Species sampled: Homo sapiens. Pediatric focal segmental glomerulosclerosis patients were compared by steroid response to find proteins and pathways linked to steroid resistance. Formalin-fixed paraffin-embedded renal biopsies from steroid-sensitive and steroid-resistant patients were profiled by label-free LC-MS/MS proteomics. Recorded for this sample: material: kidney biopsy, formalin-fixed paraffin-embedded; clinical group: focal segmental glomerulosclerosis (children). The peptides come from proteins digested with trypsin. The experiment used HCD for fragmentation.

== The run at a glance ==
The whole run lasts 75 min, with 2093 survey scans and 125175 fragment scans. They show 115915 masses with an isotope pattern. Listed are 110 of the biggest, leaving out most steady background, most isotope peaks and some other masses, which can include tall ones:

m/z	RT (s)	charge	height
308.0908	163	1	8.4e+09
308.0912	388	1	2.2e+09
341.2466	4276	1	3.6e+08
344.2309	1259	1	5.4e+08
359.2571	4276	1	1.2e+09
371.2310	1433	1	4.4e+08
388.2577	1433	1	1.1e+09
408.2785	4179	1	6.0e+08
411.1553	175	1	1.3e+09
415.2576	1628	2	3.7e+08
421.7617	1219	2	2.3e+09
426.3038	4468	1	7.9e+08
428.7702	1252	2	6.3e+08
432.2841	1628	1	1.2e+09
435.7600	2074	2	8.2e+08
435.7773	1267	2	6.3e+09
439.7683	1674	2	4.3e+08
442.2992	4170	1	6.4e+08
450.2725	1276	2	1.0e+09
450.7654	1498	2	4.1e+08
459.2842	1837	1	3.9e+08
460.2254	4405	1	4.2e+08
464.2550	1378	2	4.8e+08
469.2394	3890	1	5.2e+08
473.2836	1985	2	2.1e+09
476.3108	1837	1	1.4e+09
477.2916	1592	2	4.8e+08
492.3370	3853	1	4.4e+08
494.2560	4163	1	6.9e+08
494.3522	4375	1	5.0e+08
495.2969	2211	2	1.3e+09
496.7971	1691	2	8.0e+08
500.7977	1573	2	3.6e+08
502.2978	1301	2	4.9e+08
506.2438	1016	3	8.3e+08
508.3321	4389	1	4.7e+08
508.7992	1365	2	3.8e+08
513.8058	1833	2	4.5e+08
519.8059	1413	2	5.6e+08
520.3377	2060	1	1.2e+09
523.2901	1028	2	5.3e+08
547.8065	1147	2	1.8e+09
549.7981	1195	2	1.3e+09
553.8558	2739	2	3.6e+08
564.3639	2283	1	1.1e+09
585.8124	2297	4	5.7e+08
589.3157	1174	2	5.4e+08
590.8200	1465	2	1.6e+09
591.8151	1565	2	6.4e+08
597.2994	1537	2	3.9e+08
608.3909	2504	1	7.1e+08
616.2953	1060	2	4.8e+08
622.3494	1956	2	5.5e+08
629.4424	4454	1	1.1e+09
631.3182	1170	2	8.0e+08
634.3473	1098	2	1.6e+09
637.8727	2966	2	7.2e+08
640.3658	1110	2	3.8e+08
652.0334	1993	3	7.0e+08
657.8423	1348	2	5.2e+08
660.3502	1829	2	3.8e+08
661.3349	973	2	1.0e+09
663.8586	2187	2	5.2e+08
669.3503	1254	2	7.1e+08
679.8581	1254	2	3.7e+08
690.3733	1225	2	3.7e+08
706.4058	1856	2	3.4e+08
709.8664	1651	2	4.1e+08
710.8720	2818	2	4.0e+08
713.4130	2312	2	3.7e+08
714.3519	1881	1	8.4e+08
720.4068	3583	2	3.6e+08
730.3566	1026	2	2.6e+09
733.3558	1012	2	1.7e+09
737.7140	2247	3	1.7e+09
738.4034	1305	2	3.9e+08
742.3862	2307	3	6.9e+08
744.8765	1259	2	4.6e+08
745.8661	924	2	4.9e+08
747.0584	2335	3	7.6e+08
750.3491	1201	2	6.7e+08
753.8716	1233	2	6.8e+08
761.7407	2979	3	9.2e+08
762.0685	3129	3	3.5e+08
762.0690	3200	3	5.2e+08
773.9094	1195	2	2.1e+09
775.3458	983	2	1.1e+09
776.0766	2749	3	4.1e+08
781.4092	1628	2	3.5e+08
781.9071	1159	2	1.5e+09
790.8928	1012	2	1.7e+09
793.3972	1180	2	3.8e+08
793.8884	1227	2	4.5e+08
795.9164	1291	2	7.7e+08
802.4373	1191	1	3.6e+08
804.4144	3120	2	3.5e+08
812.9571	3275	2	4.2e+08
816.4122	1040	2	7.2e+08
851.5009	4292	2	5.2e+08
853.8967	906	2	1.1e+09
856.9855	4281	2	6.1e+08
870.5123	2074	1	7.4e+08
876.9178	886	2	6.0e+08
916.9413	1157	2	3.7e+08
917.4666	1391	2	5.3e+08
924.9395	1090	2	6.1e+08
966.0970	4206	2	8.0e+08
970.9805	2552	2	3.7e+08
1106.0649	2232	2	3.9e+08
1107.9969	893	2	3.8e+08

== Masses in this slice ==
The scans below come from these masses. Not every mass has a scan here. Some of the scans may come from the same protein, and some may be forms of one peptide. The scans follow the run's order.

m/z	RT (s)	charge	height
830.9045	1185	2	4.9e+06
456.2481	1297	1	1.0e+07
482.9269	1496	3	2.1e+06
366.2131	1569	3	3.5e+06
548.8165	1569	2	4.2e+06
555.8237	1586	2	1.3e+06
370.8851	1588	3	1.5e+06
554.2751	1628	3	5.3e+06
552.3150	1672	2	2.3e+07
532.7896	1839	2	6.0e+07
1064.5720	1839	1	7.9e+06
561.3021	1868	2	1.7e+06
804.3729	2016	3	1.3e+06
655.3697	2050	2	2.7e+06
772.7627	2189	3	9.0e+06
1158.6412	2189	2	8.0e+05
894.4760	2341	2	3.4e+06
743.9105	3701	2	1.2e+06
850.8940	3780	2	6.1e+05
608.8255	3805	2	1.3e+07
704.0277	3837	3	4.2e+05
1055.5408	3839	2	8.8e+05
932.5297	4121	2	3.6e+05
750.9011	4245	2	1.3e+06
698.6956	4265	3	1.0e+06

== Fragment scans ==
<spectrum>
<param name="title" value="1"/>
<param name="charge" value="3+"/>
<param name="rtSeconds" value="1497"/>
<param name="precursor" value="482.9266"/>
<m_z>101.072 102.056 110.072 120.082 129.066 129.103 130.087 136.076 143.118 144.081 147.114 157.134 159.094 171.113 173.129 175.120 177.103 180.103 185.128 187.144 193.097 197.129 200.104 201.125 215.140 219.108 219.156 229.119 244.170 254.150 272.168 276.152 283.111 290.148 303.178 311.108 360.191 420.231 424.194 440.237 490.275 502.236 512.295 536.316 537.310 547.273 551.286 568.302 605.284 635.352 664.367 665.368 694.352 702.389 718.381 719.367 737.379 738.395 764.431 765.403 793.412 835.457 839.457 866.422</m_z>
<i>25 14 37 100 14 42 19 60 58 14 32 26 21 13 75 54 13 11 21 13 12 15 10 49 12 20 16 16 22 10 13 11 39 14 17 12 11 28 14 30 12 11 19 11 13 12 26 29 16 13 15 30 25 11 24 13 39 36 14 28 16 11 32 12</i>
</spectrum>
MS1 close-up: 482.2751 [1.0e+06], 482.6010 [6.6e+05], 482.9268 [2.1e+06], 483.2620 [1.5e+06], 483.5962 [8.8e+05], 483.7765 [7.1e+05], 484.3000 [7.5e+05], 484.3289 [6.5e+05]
Assignment: M(+15.99)YIALTGLQHAGR (high, 99%)
Source protein: Complex I assembly factor ACAD9, mitochondrial (ACAD9, Q9H845)
Peak labels: 101.072 (imm. Q) | 110.072 (imm. H) | 136.076 (imm. Y) | 175.120 (y1) | 283.111 (a2) | 303.178 (y3) | 311.108 (b2) | 420.231 (y8^2+) | 424.194 (b3) | 440.237 (y4) | 512.295 (y10^2+) | 568.302 (y5) | 664.367 (y6-NH3) | 702.389 (b7-CH4SO) | 738.395 (y7) | 839.457 (y8)

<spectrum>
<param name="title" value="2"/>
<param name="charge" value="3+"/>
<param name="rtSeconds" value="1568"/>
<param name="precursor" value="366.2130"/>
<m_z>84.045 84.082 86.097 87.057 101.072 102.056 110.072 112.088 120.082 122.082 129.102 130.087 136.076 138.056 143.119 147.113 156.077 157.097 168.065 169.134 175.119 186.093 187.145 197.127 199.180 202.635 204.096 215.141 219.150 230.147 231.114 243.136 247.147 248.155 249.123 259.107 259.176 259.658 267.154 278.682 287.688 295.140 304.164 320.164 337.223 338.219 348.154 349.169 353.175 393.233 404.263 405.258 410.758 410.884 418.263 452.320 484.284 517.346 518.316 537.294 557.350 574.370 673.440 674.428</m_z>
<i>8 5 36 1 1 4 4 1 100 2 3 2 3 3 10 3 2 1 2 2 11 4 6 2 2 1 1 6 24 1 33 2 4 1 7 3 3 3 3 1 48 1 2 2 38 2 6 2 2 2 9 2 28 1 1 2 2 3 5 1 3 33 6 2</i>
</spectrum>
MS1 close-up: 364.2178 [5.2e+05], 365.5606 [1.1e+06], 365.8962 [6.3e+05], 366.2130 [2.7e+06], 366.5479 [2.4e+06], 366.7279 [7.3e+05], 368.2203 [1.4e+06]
Assignment: EFFVGLSK(+14.02)R (fairly high, 90%)
Source protein: N(G),N(G)-dimethylarginine dimethylaminohydrolase 1 (DDAH1, O94760)
Peak labels: 84.045 (imm. E-H2O) | 86.097 (imm. L/I) | 102.056 (a1) | 112.088 (imm. R-NH3) | 120.082 (imm. F) | 129.102 (int. VG-CO) | 157.097 (int. VG) | 175.119 (y1) | 202.635 (y3^2+) | 219.150 (int. FV-CO) | 247.147 (int. FV) | 249.123 (a2) | 259.107 (b2-H2O) | 259.176 (y4^2+) | 278.682 (y5-H2O^2+) | 287.688 (y5^2+) | 304.164 (int. FVG) | 337.223 (y6^2+) | 404.263 (y3) | 410.758 (y7^2+) | 484.284 (y8^2+) | 517.346 (y4) | 557.350 (y5-NH3) | 574.370 (y5) | 673.440 (y6)

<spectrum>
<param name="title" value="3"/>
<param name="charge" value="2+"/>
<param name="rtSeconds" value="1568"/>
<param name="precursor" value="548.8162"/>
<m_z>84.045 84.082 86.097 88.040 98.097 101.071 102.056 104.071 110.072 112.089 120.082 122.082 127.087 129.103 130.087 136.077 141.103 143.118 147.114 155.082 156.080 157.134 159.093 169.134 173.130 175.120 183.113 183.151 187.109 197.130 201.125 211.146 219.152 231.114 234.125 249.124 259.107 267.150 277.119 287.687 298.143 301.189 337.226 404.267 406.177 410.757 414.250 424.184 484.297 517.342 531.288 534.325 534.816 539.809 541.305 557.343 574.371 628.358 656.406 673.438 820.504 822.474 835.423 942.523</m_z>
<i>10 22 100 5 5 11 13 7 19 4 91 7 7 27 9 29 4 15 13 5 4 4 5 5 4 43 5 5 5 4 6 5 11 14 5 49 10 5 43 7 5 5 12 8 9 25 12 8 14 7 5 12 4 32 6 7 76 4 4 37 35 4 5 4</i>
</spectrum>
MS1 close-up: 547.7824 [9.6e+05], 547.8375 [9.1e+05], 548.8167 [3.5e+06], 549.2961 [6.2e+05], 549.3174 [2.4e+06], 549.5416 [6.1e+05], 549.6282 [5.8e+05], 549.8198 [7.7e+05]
Same neutral mass as scan 2, at another charge and at about the same time. Recurring here: scan 2's y1, y3, y4, y5, y5^2+, y6, y6^2+ and y7^2+.
Assignment: EFFVGLSK(+14.02)R (fairly high, 85%)
Source protein: N(G),N(G)-dimethylarginine dimethylaminohydrolase 1 (DDAH1, O94760)
Peak labels: 84.045 (imm. E-H2O) | 86.097 (imm. L/I) | 102.056 (a1) | 112.089 (imm. R-NH3) | 120.082 (imm. F) | 173.130 (int. LS-CO) | 175.120 (y1) | 183.113 (int. LS-H2O) | 201.125 (int. LS) | 249.124 (a2) | 259.107 (b2-H2O) | 277.119 (b2) | 287.687 (y5^2+) | 337.226 (y6^2+) | 404.267 (y3) | 406.177 (b3-H2O) | 410.757 (y7^2+) | 424.184 (b3) | 484.297 (y8^2+) | 517.342 (y4) | 539.809 (precursor-H2O^2+) | 557.343 (y5-NH3) | 574.371 (y5) | 656.406 (y6-NH3) | 673.438 (y6) | 820.504 (y7)

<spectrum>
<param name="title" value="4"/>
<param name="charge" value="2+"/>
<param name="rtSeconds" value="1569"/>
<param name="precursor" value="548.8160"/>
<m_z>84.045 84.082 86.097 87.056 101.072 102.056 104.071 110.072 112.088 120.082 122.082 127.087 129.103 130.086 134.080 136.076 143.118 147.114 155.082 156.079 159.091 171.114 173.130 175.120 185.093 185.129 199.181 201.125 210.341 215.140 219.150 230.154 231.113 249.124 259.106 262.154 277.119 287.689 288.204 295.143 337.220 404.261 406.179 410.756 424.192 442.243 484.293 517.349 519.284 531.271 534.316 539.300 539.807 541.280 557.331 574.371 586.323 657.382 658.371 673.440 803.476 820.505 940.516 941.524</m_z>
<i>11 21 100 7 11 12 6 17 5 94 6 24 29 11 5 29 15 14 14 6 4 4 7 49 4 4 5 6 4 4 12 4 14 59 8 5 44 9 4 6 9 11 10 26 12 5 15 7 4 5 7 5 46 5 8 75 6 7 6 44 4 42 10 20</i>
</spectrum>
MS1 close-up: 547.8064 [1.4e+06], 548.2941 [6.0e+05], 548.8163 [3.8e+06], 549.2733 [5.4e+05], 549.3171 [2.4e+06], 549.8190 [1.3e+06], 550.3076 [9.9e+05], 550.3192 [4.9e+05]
The same neutral mass as scan 2, at another charge and at about the same time. Recurring here: that scan's y3, y4, y5, y5^2+, y6, y6^2+, y7^2+ and y8^2+.
Assignment: EFFVGLSK(+14.02)R (fairly high, 90%)
Source protein: N(G),N(G)-dimethylarginine dimethylaminohydrolase 1 (DDAH1, O94760)
Peak labels: 84.045 (imm. E-H2O) | 86.097 (imm. L/I) | 102.056 (a1) | 112.088 (imm. R-NH3) | 120.082 (imm. F) | 143.118 (int. GL-CO) | 171.114 (int. GL) | 173.130 (int. LS-CO) | 175.120 (y1) | 201.125 (int. LS) | 249.124 (a2) | 259.106 (b2-H2O) | 277.119 (b2) | 287.689 (y5^2+) | 295.143 (int. FF) | 337.220 (y6^2+) | 404.261 (y3) | 406.179 (b3-H2O) | 410.756 (y7^2+) | 424.192 (b3) | 484.293 (y8^2+) | 517.349 (y4) | 539.807 (precursor-H2O^2+) | 574.371 (y5) | 673.440 (y6) | 803.476 (y7-NH3) | 820.505 (y7)

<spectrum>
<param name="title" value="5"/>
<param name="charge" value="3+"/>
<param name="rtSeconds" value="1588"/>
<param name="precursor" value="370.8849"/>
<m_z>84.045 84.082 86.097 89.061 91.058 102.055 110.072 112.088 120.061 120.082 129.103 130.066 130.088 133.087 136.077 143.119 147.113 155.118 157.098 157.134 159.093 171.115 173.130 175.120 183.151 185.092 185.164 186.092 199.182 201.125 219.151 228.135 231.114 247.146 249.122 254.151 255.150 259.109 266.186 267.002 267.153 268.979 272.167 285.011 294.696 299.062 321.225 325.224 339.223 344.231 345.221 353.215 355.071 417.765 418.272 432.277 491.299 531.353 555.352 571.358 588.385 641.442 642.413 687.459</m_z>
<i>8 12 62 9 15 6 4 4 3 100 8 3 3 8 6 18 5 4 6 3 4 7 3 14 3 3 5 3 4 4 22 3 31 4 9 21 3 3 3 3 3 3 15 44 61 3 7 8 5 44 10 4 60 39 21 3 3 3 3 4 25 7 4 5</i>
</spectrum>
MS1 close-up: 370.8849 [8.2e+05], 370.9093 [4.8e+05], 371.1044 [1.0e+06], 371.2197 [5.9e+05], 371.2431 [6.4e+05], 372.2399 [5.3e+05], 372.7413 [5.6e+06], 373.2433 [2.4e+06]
Against scan 3, the neutral mass is about 14.02 Da heavier. Recurring here: that scan's y1. Moved by the same mass, divided by the ion's charge: scan 3's y5 to 588.385, y5^2+ to 294.696, y6 to 687.459, y6^2+ to 344.231, y7^2+ to 417.765.
Assignment: EFFVGLSK(+28.03)R (fairly high, 85%)
Source protein: N(G),N(G)-dimethylarginine dimethylaminohydrolase 1 (DDAH1, O94760)
Peak labels: 84.045 (imm. E-H2O) | 86.097 (imm. L/I) | 102.055 (a1) | 112.088 (imm. R-NH3) | 120.082 (imm. F) | 129.103 (int. VG-CO) | 143.119 (int. GL-CO) | 157.098 (int. VG) | 171.115 (int. GL) | 173.130 (int. LS-CO) | 175.120 (y1) | 201.125 (int. LS) | 219.151 (int. FV-CO) | 247.146 (int. FV) | 249.122 (a2) | 259.109 (b2-H2O) | 266.186 (y4^2+) | 294.696 (y5^2+) | 344.231 (y6^2+) | 417.765 (y7^2+) | 491.299 (y8^2+) | 571.358 (y5-NH3) | 588.385 (y5) | 687.459 (y6)

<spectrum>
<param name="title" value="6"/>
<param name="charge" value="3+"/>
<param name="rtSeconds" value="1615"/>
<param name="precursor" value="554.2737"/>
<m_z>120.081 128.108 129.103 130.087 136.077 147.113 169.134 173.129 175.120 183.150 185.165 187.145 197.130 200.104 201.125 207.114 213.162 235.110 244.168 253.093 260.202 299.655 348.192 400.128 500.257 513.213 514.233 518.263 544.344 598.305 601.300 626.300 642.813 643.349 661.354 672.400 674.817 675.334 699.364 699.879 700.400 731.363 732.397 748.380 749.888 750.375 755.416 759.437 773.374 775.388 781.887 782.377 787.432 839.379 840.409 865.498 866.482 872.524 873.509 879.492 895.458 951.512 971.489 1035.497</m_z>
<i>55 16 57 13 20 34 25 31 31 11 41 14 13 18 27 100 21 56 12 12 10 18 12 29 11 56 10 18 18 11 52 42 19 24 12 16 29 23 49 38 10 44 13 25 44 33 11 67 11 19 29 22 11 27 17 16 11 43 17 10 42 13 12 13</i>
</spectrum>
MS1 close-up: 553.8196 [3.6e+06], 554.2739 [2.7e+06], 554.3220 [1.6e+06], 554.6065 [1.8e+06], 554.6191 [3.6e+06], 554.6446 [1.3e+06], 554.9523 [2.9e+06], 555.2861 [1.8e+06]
Assignment: DHM(+15.99)LIPVSM(+15.99)SELEK (high, 99%)
Source protein: N(G),N(G)-dimethylarginine dimethylaminohydrolase 1 (DDAH1, O94760)
Peak labels: 129.103 (y1-H2O) | 130.087 (y1-NH3) | 147.113 (y1) | 253.093 (b2) | 400.128 (b3) | 513.213 (b4) | 518.263 (y9^2+) | 598.305 (a5) | 626.300 (b5) | 773.374 (y13^2+) | 839.379 (y7) | 1035.497 (y9)
Probably mixed in: SFLSQGQVLK (2+, m/z 553.82): 348.192 (b3) | 544.344 (y5) | 672.400 (y6) | 759.437 (y7) | 872.524 (y8)

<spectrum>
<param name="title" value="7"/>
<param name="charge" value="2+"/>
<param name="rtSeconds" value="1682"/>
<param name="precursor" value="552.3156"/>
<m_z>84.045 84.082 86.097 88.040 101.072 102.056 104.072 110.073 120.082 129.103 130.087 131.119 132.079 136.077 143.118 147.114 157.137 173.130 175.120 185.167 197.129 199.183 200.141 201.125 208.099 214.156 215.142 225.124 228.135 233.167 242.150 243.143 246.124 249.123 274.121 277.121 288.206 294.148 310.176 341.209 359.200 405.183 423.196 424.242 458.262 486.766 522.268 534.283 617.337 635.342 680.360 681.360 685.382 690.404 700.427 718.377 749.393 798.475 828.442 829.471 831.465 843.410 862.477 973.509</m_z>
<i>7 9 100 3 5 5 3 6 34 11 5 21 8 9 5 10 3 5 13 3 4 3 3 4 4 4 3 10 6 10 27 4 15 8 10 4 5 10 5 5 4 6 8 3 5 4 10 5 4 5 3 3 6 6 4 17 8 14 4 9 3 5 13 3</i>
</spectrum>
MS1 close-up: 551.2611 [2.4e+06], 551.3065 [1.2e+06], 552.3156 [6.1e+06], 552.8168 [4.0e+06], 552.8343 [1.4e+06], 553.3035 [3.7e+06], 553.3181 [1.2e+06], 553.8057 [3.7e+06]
Assignment: LQLNIVEM(+15.99)K (high, 99%)
Source protein: N(G),N(G)-dimethylarginine dimethylaminohydrolase 1 (DDAH1, O94760)
Peak labels: 84.045 (imm. E-H2O) | 84.082 (imm. K-NH3) | 86.097 (imm. L/I) | 101.072 (imm. Q) | 102.056 (imm. E) | 129.103 (y1-H2O) | 130.087 (y1-NH3) | 147.114 (y1) | 200.141 (int. LN-CO) | 214.156 (a2) | 225.124 (b2-NH3) | 228.135 (int. LN) | 242.150 (b2) | 277.121 (y2-NH3) | 294.148 (y2) | 405.183 (y3-H2O) | 423.196 (y3) | 458.262 (y4-CH4SO) | 486.766 (y8-H2O^2+) | 522.268 (y4) | 617.337 (y5-H2O) | 635.342 (y5) | 749.393 (y6) | 798.475 (y7-CH4SO) | 862.477 (y7) | 973.509 (y8-NH3)

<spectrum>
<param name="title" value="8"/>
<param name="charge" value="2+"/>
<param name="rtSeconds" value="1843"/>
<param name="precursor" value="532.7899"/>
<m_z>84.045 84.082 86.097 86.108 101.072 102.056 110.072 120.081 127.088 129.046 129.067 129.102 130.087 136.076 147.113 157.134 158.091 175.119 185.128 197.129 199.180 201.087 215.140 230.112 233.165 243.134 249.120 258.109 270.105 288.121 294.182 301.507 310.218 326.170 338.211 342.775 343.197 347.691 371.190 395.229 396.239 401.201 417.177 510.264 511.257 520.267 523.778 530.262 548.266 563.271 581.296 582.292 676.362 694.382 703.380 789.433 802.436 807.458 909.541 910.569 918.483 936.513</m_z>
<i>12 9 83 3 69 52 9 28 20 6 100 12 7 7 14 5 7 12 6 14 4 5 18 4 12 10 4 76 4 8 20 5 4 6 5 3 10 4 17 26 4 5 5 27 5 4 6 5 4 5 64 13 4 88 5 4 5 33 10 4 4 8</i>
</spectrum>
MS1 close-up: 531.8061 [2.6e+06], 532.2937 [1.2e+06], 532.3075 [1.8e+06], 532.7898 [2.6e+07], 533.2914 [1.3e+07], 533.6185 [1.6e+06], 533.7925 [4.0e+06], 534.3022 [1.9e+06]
Assignment: GAEILADTFK (high, 99%)
Source protein: N(G),N(G)-dimethylarginine dimethylaminohydrolase 1 (DDAH1, O94760)
Peak labels: 84.045 (imm. E-H2O) | 84.082 (imm. K-NH3) | 86.097 (imm. L/I) | 101.072 (a2) | 102.056 (imm. E) | 120.081 (imm. F) | 129.067 (b2) | 129.102 (y1-H2O) | 130.087 (y1-NH3) | 147.113 (y1) | 157.134 (int. LA-CO) | 185.128 (int. LA) | 201.087 (int. AE) | 215.140 (int. EI-CO) | 230.112 (a3) | 243.134 (int. EI) | 258.109 (b3) | 288.121 (int. ADT) | 294.182 (y2) | 343.197 (a4) | 347.691 (y6^2+) | 371.190 (b4) | 395.229 (y3) | 401.201 (int. LADT) | 510.264 (y4) | 523.778 (precursor-H2O^2+) | 581.296 (y5) | 676.362 (y6-H2O) | 694.382 (y6) | 807.458 (y7) | 918.483 (y8-H2O) | 936.513 (y8)

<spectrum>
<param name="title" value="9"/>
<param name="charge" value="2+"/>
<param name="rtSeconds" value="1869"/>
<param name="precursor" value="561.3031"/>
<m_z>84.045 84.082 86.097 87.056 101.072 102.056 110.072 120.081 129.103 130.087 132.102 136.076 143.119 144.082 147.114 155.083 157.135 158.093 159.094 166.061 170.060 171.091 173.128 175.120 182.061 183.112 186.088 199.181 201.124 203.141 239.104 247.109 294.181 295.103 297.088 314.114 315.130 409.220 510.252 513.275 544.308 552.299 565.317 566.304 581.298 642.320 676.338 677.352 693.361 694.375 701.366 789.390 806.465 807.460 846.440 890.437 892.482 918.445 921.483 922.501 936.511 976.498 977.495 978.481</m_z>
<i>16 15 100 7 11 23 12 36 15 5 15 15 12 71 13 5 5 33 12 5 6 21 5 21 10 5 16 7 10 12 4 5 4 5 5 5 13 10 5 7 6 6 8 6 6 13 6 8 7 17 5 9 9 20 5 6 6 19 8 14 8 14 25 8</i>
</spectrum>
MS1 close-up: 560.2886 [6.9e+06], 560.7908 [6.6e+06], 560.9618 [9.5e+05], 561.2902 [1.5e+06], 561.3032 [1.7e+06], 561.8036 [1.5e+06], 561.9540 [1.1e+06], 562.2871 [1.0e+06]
Against scan 8, the neutral mass is about 57.03 Da heavier. Shared peaks include scan 8's y1, y2, y4, y5, y6, y7 and y8. Shifted by that mass: that scan's b2 to 186.088, b3 to 315.130.
Assignment: (+57.02)-GAEILADTFK (medium, 70%)
Source protein: N(G),N(G)-dimethylarginine dimethylaminohydrolase 1 (DDAH1, O94760), if the peptide is right
Peak labels: 84.045 (imm. E-H2O) | 84.082 (imm. K-NH3) | 86.097 (imm. L/I) | 87.056 (a1) | 102.056 (imm. E) | 120.081 (imm. F) | 129.103 (y1-H2O) | 130.087 (y1-NH3) | 147.114 (y1) | 158.093 (a2) | 186.088 (b2) | 294.181 (y2) | 315.130 (b3) | 510.252 (y4) | 552.299 (precursor-H2O^2+) | 581.298 (y5) | 677.352 (y6-NH3) | 694.375 (y6) | 807.460 (y7) | 936.511 (y8)

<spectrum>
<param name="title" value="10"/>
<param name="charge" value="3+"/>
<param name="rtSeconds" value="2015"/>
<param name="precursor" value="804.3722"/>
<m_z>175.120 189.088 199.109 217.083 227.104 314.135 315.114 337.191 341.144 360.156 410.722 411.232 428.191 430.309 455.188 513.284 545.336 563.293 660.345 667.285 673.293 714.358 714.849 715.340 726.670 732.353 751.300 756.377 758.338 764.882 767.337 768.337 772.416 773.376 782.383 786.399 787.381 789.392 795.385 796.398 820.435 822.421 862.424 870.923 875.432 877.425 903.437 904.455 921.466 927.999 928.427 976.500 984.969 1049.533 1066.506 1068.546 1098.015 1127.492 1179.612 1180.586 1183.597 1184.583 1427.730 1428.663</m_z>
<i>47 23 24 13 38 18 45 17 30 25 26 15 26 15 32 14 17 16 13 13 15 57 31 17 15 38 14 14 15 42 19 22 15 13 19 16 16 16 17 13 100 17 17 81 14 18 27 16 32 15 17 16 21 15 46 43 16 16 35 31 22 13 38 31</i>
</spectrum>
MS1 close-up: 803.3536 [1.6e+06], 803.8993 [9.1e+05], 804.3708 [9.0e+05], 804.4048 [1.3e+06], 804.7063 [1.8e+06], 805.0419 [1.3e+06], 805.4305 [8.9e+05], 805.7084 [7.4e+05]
Assignment: DTPENNPDTPFDFTPENYK(+14.02)R (low, 55%) or DTPENNPDTPFDFTPE(+14.02)NYKR (very low, 30%)
The doubt is over which residue is modified.
Source protein: NADH dehydrogenase [ubiquinone] flavoprotein 2, mitochondrial (NDUFV2, P19404)
Peak labels (first sequence): 175.120 (y1) | 189.088 (a2) | 217.083 (b2) | 314.135 (b3) | 360.156 (int. PFD) | 410.722 (y6^2+) | 455.188 (int. PENN) | 714.358 (y11^2+) | 751.300 (b7-NH3) | 756.377 (y12-NH3^2+) | 764.882 (y12^2+) | 820.435 (y6) | 870.923 (y14^2+) | 904.455 (y7-NH3) | 921.466 (y7) | 984.969 (y16^2+) | 1068.546 (y8) | 1098.015 (y18^2+) | 1183.597 (y9) | 1427.730 (y11)

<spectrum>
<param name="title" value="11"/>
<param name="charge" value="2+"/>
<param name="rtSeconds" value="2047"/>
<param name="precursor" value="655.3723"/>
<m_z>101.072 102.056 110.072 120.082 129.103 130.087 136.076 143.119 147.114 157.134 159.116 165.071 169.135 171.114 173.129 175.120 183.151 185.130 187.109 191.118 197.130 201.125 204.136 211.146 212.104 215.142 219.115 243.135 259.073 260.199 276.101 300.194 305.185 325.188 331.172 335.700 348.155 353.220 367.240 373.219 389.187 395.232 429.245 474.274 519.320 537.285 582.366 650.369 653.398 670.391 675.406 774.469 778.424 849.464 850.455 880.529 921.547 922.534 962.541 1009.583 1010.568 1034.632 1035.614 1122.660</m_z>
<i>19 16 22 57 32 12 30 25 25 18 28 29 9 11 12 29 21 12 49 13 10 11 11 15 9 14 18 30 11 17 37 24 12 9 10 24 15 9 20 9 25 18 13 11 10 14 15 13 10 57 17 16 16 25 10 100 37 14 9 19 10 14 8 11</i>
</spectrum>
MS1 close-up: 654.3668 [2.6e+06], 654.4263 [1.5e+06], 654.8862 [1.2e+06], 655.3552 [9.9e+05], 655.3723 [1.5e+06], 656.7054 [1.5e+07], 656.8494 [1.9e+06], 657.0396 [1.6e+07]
Assignment: M(+15.99)QIFVK(+27.99)TLTGK (fairly high, 90%)
Source protein: Ubiquitin-ribosomal protein eL40 fusion protein (UBA52, P62987) (or a close relative)
Peak labels: 101.072 (imm. Q) | 120.082 (imm. F) | 129.103 (y1-H2O) | 130.087 (y1-NH3) | 147.114 (y1) | 187.109 (y2-NH3) | 204.136 (y2) | 212.104 (b2-CH4SO) | 259.073 (b2-NH3) | 276.101 (b2) | 305.185 (y3) | 325.188 (b3-CH4SO) | 389.187 (b3) | 519.320 (y5) | 675.406 (y6) | 774.469 (y7) | 921.547 (y8) | 1034.632 (y9)

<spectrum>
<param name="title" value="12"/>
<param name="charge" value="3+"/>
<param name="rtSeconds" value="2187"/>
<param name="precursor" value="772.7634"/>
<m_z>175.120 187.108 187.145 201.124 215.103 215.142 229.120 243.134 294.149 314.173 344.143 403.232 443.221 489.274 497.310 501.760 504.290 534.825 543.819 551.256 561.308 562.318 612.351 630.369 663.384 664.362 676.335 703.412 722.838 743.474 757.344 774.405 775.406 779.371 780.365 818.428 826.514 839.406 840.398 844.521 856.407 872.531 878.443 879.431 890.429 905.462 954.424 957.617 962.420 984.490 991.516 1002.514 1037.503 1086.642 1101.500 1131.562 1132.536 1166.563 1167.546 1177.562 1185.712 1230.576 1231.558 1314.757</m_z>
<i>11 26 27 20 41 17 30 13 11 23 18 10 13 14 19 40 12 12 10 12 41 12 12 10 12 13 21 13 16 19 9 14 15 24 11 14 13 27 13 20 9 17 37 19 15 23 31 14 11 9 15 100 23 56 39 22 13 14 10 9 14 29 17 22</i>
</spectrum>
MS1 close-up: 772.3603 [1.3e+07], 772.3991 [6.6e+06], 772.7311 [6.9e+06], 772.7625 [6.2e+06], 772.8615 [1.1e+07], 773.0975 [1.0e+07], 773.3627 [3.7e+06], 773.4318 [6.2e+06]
Assignment: TLTGK(+28.03)TITLEVEPSDTIENVK (medium, 80%)
Source protein: Ubiquitin-ribosomal protein eL40 fusion protein (UBA52, P62987) (or a close relative), if the peptide is right
Peak labels: 187.145 (a2) | 215.142 (b2) | 489.274 (y4) | 501.760 (y9^2+) | 534.825 (b10-H2O^2+) | 543.819 (b10^2+) | 703.412 (y6) | 743.474 (b7) | 818.428 (y7) | 826.514 (b8-H2O) | 844.521 (b8) | 905.462 (y8) | 957.617 (b9) | 984.490 (y9-H2O) | 1002.514 (y9) | 1086.642 (b10) | 1131.562 (y10) | 1185.712 (b11) | 1314.757 (b12)

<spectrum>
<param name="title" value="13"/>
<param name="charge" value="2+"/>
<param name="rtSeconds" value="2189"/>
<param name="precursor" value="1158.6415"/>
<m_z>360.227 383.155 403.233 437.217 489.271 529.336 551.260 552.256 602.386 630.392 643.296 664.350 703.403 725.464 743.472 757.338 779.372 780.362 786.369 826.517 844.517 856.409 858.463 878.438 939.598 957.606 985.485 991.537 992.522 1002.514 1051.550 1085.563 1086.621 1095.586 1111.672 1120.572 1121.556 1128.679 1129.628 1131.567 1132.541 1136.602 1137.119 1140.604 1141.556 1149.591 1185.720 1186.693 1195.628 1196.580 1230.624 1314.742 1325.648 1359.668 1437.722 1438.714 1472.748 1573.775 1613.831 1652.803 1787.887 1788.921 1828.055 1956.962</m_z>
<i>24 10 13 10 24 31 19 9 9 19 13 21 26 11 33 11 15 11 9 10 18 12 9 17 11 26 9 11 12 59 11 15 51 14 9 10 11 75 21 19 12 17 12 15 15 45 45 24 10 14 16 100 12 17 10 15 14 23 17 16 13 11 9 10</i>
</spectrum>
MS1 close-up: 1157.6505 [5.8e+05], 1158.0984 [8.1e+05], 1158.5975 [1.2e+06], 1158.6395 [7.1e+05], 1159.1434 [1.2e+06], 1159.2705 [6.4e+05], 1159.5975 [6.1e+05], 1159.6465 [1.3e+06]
Assignment: TLTGK(+28.03)TITLEVEPSDTIENVK (fairly high, 85%)
Source protein: Ubiquitin-ribosomal protein eL40 fusion protein (UBA52, P62987) (or a close relative)
Peak labels: 360.227 (y3) | 489.271 (y4) | 529.336 (b5) | 602.386 (a6) | 630.392 (b6) | 643.296 (int. PSDTIE) | 703.403 (y6) | 725.464 (b7-H2O) | 743.472 (b7) | 826.517 (b8-H2O) | 844.517 (b8) | 939.598 (b9-H2O) | 957.606 (b9) | 985.485 (y9-NH3) | 992.522 (y18-NH3^2+) | 1002.514 (y9) | 1051.550 (y19^2+) | 1085.563 (b20^2+) | 1086.621 (b10) | 1131.567 (y10) | 1185.720 (b11) | 1230.624 (y11) | 1314.742 (b12) | 1359.668 (y12) | 1472.748 (y13) | 1573.775 (y14) | 1613.831 (b15)

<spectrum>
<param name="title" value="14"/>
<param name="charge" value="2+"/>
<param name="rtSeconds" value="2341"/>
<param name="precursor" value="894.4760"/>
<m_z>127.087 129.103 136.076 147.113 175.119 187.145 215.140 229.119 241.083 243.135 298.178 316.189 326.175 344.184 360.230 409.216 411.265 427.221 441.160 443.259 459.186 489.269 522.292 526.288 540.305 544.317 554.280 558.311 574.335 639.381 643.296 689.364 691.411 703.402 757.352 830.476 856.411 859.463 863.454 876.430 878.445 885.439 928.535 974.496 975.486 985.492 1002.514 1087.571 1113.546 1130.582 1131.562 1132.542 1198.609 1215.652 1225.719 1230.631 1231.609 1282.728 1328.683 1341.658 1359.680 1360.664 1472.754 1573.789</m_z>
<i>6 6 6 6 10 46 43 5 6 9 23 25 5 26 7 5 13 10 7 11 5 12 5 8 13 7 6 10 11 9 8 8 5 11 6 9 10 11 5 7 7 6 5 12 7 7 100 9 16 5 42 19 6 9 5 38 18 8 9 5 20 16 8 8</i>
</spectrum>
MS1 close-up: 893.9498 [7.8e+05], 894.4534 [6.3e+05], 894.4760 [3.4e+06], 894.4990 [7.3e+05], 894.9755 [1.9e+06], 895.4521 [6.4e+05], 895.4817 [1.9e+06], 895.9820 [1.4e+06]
Relative to scan 13, the neutral mass is about 528.33 Da lighter. The peaks in common include that scan's y4, y6, y9, y10, y11, y12, y13 and y14. Moved by the same mass: scan 13's b7 to 215.140 (b2 here), b8 to 316.189 (b3 here).
Assignment: TITLEVEPSDTIENVK (high, 99%)
Source protein: Ubiquitin-ribosomal protein eL40 fusion protein (UBA52, P62987) (or a close relative)
Peak labels: 129.103 (y1-H2O) | 147.113 (y1) | 187.145 (a2) | 215.140 (b2) | 229.119 (int. EV) | 243.135 (int. LE) | 298.178 (b3-H2O) | 316.189 (b3) | 326.175 (int. VEP) | 344.184 (int. TLE) | 360.230 (y3) | 411.265 (b4-H2O) | 489.269 (y4) | 540.305 (b5-H2O) | 558.311 (b5) | 639.381 (b6-H2O) | 643.296 (int. PSDTIE) | 703.402 (y6) | 985.492 (y9-NH3) | 1002.514 (y9) | 1113.546 (y10-H2O) | 1131.562 (y10) | 1230.631 (y11) | 1341.658 (y12-H2O) | 1359.680 (y12) | 1472.754 (y13) | 1573.789 (y14)

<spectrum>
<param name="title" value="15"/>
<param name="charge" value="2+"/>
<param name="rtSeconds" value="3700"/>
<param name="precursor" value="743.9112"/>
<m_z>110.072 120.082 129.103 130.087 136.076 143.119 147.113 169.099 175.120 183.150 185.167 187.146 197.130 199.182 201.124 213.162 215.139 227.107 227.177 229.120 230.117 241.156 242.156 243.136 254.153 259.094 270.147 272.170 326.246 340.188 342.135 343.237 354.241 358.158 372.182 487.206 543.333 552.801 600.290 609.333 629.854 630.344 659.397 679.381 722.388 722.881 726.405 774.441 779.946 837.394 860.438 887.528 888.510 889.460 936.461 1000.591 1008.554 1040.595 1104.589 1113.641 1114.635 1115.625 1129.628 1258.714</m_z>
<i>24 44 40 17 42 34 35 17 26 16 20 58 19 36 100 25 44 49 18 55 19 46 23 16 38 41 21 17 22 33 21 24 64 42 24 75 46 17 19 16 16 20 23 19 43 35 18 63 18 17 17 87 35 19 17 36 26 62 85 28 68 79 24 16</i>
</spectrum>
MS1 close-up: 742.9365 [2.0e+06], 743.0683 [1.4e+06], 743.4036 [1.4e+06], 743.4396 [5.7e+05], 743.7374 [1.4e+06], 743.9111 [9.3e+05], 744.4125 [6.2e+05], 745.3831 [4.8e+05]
Assignment: DIEEIIDELK(+14.02)AGK (low, 50%) or DIEEIIDE(+14.02)LKAGK (very low, 20%) or DIEEIID(+14.02)ELKAGK (very low, 15%)
The doubt is over which residue is modified.
Source protein: NADH dehydrogenase [ubiquinone] flavoprotein 2, mitochondrial (NDUFV2, P19404)
Peak labels (first sequence): 129.103 (y1-H2O) | 130.087 (y1-NH3) | 147.113 (y1) | 201.124 (a2) | 229.120 (b2) | 358.158 (b3) | 487.206 (b4) | 600.290 (b5) | 629.854 (y11^2+) | 659.397 (y6) | 774.441 (y7) | 887.528 (y8) | 1000.591 (y9) | 1129.628 (y10) | 1258.714 (y11)

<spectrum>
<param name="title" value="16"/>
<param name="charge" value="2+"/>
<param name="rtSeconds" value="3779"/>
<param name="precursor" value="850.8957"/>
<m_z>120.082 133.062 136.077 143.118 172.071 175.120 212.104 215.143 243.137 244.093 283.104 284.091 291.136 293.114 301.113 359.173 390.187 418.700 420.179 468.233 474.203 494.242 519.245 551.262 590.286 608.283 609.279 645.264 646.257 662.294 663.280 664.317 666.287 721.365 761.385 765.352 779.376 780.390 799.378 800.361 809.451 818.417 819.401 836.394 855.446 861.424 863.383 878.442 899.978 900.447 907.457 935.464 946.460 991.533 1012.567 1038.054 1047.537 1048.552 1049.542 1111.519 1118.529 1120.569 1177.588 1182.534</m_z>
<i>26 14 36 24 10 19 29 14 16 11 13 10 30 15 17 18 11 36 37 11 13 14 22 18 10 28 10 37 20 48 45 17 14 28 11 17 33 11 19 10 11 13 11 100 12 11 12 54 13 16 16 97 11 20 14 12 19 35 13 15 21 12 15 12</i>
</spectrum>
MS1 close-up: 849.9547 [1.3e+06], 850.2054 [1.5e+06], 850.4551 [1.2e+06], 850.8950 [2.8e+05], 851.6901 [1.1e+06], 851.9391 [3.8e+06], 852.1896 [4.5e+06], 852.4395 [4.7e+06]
Assignment: (+27.99)-VYEVATFYTM(+15.99)YNR (low, 40%)
Source protein: NADH dehydrogenase [ubiquinone] flavoprotein 2, mitochondrial (NDUFV2, P19404), if the peptide is right
Peak labels: 120.082 (imm. F) | 136.077 (imm. Y) | 175.120 (y1) | 291.136 (b2) | 420.179 (b3) | 519.245 (b4) | 590.286 (b5) | 799.378 (y6-CH4SO) | 863.383 (y6) | 1118.529 (y9-CH4SO) | 1182.534 (y9)

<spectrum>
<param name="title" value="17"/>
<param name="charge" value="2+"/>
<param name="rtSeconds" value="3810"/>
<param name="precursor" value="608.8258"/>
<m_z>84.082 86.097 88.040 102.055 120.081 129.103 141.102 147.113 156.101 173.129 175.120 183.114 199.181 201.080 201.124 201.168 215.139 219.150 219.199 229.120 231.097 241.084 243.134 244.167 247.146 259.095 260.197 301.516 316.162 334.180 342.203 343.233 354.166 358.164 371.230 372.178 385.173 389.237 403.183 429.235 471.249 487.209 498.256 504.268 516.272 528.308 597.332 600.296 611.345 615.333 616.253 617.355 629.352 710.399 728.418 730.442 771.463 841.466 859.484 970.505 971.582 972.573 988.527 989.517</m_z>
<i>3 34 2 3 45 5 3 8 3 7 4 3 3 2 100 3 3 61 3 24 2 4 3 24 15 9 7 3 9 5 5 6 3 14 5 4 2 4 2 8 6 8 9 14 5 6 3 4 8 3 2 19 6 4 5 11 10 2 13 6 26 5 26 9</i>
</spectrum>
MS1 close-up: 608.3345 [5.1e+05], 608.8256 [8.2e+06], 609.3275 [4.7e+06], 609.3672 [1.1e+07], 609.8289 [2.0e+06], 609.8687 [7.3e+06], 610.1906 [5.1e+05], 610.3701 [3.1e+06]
Assignment: DIEEIIDELK (high, 99%)
Source protein: NADH dehydrogenase [ubiquinone] flavoprotein 2, mitochondrial (NDUFV2, P19404)
Peak labels: 84.082 (imm. K-NH3) | 86.097 (imm. L/I) | 88.040 (a1) | 102.055 (imm. E) | 129.103 (y1-H2O) | 147.113 (y1) | 201.124 (a2) | 215.139 (int. IE-CO) | 229.120 (b2) | 231.097 (int. EE-CO) | 241.084 (int. EE-H2O) | 243.134 (int. IE) | 259.095 (int. EE) | 260.197 (y2) | 342.203 (int. IID) | 354.166 (int. IEE-H2O) | 358.164 (b3) | 371.230 (y3-H2O) | 372.178 (int. IEE) | 389.237 (y3) | 471.249 (int. EIID) | 487.209 (b4) | 504.268 (y4) | 600.296 (b5) | 617.355 (y5) | 730.442 (y6) | 841.466 (y7-H2O) | 859.484 (y7) | 970.505 (y8-H2O) | 988.527 (y8)

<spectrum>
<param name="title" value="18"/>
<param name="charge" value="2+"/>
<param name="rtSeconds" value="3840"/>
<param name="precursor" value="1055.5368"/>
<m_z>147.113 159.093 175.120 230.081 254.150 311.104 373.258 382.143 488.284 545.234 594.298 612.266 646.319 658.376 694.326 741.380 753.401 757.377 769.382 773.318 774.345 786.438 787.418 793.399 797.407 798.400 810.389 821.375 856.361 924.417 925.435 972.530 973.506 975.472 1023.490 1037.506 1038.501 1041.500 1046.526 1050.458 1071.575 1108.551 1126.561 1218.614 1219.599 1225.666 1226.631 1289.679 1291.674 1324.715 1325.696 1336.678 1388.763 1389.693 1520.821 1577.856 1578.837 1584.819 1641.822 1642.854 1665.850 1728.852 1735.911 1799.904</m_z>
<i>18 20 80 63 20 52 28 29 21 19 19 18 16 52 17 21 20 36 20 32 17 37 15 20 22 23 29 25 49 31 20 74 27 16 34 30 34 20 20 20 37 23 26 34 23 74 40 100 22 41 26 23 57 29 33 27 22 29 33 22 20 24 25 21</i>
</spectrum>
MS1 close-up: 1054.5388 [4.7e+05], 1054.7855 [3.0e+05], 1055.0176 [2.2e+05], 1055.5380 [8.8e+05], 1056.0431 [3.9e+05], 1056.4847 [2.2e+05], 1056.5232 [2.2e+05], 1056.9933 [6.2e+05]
Assignment: YM(+15.99)ASGPVVAM(+15.99)VWQGLDVVR (high, 99%)
Source protein: Nucleoside diphosphate kinase 3 (NME3, Q13232)
Peak labels: 159.093 (imm. W) | 175.120 (y1) | 254.150 (int. GPV) | 311.104 (b2) | 373.258 (y3) | 382.143 (b3) | 488.284 (y4) | 658.376 (y6) | 786.438 (y7) | 821.375 (b8) | 972.530 (y8) | 1046.526 (precursor-H2O^2+) | 1071.575 (y9) | 1218.614 (y10) | 1225.666 (y11-CH4SO) | 1289.679 (y11) | 1388.763 (y12)

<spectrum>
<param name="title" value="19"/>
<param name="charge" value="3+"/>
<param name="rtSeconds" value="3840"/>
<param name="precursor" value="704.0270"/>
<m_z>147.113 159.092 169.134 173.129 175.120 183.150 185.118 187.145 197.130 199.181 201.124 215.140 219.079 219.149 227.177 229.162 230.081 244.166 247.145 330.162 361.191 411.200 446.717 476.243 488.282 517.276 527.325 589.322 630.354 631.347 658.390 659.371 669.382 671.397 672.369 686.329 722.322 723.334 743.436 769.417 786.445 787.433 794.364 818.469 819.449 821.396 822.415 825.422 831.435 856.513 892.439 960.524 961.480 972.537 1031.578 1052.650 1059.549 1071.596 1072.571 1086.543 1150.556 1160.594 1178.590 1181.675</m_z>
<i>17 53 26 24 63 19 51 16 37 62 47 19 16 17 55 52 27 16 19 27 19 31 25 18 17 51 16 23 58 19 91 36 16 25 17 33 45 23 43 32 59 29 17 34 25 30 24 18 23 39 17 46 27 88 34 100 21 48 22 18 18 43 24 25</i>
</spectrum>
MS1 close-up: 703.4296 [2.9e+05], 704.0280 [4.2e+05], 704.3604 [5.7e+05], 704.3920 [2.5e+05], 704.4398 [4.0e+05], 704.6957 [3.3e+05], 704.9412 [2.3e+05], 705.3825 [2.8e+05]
The same neutral mass as scan 18, at another charge and at about the same time. The peaks in common include that scan's y1, y4, y6, y7, y8 and y9.
Assignment: YM(+15.99)ASGPVVAM(+15.99)VWQGLDVVR (high, 99%)
Source protein: Nucleoside diphosphate kinase 3 (NME3, Q13232)
Peak labels: 159.092 (imm. W) | 175.120 (y1) | 488.282 (y4) | 658.390 (y6) | 722.322 (b7) | 769.417 (y7-NH3) | 786.445 (y7) | 821.396 (b8) | 892.439 (b9) | 972.537 (y8) | 1071.596 (y9)

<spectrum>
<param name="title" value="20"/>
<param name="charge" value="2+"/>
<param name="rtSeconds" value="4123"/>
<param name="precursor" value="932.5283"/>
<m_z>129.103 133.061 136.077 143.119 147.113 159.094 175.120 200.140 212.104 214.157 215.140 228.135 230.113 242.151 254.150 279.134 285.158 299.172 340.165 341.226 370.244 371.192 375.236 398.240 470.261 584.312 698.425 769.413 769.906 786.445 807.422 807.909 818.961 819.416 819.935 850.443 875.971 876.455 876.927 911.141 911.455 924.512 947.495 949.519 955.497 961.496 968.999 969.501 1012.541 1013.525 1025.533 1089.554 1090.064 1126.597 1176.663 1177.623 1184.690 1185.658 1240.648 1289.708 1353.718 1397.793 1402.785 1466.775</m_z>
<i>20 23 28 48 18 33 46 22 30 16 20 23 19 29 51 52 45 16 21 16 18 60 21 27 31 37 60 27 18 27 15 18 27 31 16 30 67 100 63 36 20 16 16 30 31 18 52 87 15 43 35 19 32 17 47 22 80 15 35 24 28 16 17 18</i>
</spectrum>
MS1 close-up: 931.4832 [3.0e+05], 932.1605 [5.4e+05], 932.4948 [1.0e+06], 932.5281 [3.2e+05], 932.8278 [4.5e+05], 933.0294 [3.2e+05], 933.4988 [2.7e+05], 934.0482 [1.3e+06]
Assignment: VANILINLYGM(+15.99)TAVLSR (high, 99%)
Source protein: Complex I assembly factor ACAD9, mitochondrial (ACAD9, Q9H845)
Peak labels: 136.077 (imm. Y) | 143.119 (a2) | 175.120 (y1) | 285.158 (b3) | 370.244 (a4) | 375.236 (y3) | 398.240 (b4) | 786.445 (y8-CH4SO) | 850.443 (y8) | 949.519 (y9-CH4SO) | 1013.525 (y9) | 1126.597 (y10) | 1240.648 (y11) | 1353.718 (y12) | 1466.775 (y13)

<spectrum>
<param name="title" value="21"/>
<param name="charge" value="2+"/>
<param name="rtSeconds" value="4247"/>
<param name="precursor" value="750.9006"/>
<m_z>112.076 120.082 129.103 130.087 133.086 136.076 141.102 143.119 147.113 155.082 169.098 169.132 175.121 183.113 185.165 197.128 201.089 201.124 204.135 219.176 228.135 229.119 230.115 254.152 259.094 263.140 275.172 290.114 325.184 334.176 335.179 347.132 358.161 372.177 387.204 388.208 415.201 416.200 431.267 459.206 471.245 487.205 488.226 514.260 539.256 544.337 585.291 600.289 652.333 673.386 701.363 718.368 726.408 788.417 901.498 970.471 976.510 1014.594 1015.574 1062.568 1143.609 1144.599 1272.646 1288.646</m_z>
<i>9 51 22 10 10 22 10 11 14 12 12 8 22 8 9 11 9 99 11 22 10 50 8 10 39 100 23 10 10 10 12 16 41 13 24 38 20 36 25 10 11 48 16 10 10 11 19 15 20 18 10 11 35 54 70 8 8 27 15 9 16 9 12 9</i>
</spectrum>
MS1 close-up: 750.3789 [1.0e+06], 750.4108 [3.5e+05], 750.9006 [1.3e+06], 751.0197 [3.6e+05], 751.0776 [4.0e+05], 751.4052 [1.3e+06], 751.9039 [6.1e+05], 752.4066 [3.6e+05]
Compared with scan 17, the neutral mass is about 284.15 Da heavier. Recurring here: scan 17's b2, b3, b4, b5 and y1. Moved by the same mass: that scan's y2 to 544.337 (y5 here), y3 to 673.386 (y6 here), y4 to 788.417 (y7 here), y5 to 901.498 (y8 here), y6 to 1014.594 (y9 here).
Assignment: DIEEIIDELK(+27.99)AGK (fairly high, 90%)
Source protein: NADH dehydrogenase [ubiquinone] flavoprotein 2, mitochondrial (NDUFV2, P19404)
Peak labels: 129.103 (y1-H2O) | 130.087 (y1-NH3) | 147.113 (y1) | 201.124 (a2) | 204.135 (y2) | 228.135 (int. K(+27.99)A) | 229.119 (b2) | 259.094 (int. EE) | 275.172 (y3) | 358.161 (b3) | 372.177 (int. IEE) | 431.267 (y4) | 459.206 (a4) | 471.245 (int. EIID) | 487.205 (b4) | 544.337 (y5) | 600.289 (b5) | 673.386 (y6) | 788.417 (y7) | 901.498 (y8) | 1014.594 (y9) | 1143.609 (y10)

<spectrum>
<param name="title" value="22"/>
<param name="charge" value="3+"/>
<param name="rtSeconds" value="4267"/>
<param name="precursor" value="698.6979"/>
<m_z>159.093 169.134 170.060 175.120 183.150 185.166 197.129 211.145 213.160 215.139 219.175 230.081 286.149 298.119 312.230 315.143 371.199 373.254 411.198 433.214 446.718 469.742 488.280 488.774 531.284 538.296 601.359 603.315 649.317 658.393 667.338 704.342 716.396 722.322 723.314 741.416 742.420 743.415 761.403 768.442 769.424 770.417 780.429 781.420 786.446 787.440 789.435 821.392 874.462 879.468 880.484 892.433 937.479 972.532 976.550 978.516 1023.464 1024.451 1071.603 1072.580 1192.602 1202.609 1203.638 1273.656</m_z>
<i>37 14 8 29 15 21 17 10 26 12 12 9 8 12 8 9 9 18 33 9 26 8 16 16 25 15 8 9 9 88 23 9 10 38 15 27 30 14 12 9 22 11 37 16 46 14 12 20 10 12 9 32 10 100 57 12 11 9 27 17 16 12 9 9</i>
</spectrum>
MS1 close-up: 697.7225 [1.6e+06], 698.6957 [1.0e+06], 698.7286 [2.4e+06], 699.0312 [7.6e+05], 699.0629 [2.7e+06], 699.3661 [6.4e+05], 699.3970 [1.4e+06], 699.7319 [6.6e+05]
Against scan 18, this peptide measures about 15.99 Da lighter. The peaks in common include scan 18's b8, y1, y3, y4, y7 and y8.
Assignment: YM(+15.99)ASGPVVAMVWQGLDVVR (high, 99%)
Source protein: Nucleoside diphosphate kinase 3 (NME3, Q13232)
Peak labels: 159.093 (imm. W) | 169.134 (int. PV-CO) | 175.120 (y1) | 197.129 (int. PV) | 373.254 (y3) | 488.280 (y4) | 601.359 (y5) | 658.393 (y6) | 722.322 (b7) | 768.442 (y7-H2O) | 769.424 (y7-NH3) | 786.446 (y7) | 821.392 (b8) | 892.433 (b9) | 972.532 (y8) | 1023.464 (b10) | 1071.603 (y9) | 1273.656 (y11)

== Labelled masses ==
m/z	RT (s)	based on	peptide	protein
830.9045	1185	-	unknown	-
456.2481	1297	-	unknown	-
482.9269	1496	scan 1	M(+15.99)YIALTGLQHAGR	ACAD9
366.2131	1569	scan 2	EFFVGLSK(+14.02)R	DDAH1
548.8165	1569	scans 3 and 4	EFFVGLSK(+14.02)R	DDAH1
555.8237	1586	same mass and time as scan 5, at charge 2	EFFVGLSK(+28.03)R	DDAH1
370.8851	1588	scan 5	EFFVGLSK(+28.03)R	DDAH1
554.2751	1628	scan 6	DHM(+15.99)LIPVSM(+15.99)SELEK	DDAH1
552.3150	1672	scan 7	LQLNIVEM(+15.99)K	DDAH1
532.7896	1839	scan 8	GAEILADTFK	DDAH1
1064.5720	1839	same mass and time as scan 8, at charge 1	GAEILADTFK	DDAH1
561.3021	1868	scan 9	(+57.02)-GAEILADTFK (uncertain)	DDAH1, if the peptide is right
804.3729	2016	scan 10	DTPENNPDTPFDFTPENYK(+14.02)R (site uncertain)	NDUFV2
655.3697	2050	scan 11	M(+15.99)QIFVK(+27.99)TLTGK	UBA52 (or a close relative)
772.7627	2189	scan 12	TLTGK(+28.03)TITLEVEPSDTIENVK (uncertain)	UBA52 (or a close relative), if the peptide is right
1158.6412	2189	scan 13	TLTGK(+28.03)TITLEVEPSDTIENVK	UBA52 (or a close relative)
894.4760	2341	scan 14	TITLEVEPSDTIENVK	UBA52 (or a close relative)
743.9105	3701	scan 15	DIEEIIDELK(+14.02)AGK (site uncertain)	NDUFV2
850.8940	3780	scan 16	(+27.99)-VYEVATFYTM(+15.99)YNR (only a guess)	NDUFV2, if the peptide is right
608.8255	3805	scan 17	DIEEIIDELK	NDUFV2
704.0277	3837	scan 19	YM(+15.99)ASGPVVAM(+15.99)VWQGLDVVR	NME3
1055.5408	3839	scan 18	YM(+15.99)ASGPVVAM(+15.99)VWQGLDVVR	NME3
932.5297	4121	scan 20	VANILINLYGM(+15.99)TAVLSR	ACAD9
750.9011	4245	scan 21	DIEEIIDELK(+27.99)AGK	NDUFV2
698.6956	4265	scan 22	YM(+15.99)ASGPVVAMVWQGLDVVR	NME3

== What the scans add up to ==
- Scans 1 and 20: 2 peptides of Complex I assembly factor ACAD9, mitochondrial (ACAD9, Q9H845). These scans cover residues 434-446 and 533-549 of its 621 residues.
- Scans 2, 3, 4, 5, 6, 7 and 8: 4 peptides of N(G),N(G)-dimethylarginine dimethylaminohydrolase 1 (DDAH1, O94760). These scans cover residues 112-120, 137-145, 150-159 and 254-267 of its 285 residues. Scan 9 may belong here too.
- Scans 10, 15, 17 and 21: 3 peptides of NADH dehydrogenase [ubiquinone] flavoprotein 2, mitochondrial (NDUFV2, P19404). These scans cover residues 43-62 and 200-212 of its 249 residues. Scan 16 may belong here too.
- Scans 11, 13 and 14: 3 peptides of Ubiquitin-ribosomal protein eL40 fusion protein (UBA52, P62987). These scans cover residues 1-27 of its 128 residues. Each could also come from a close relative. Scan 12 may belong here too.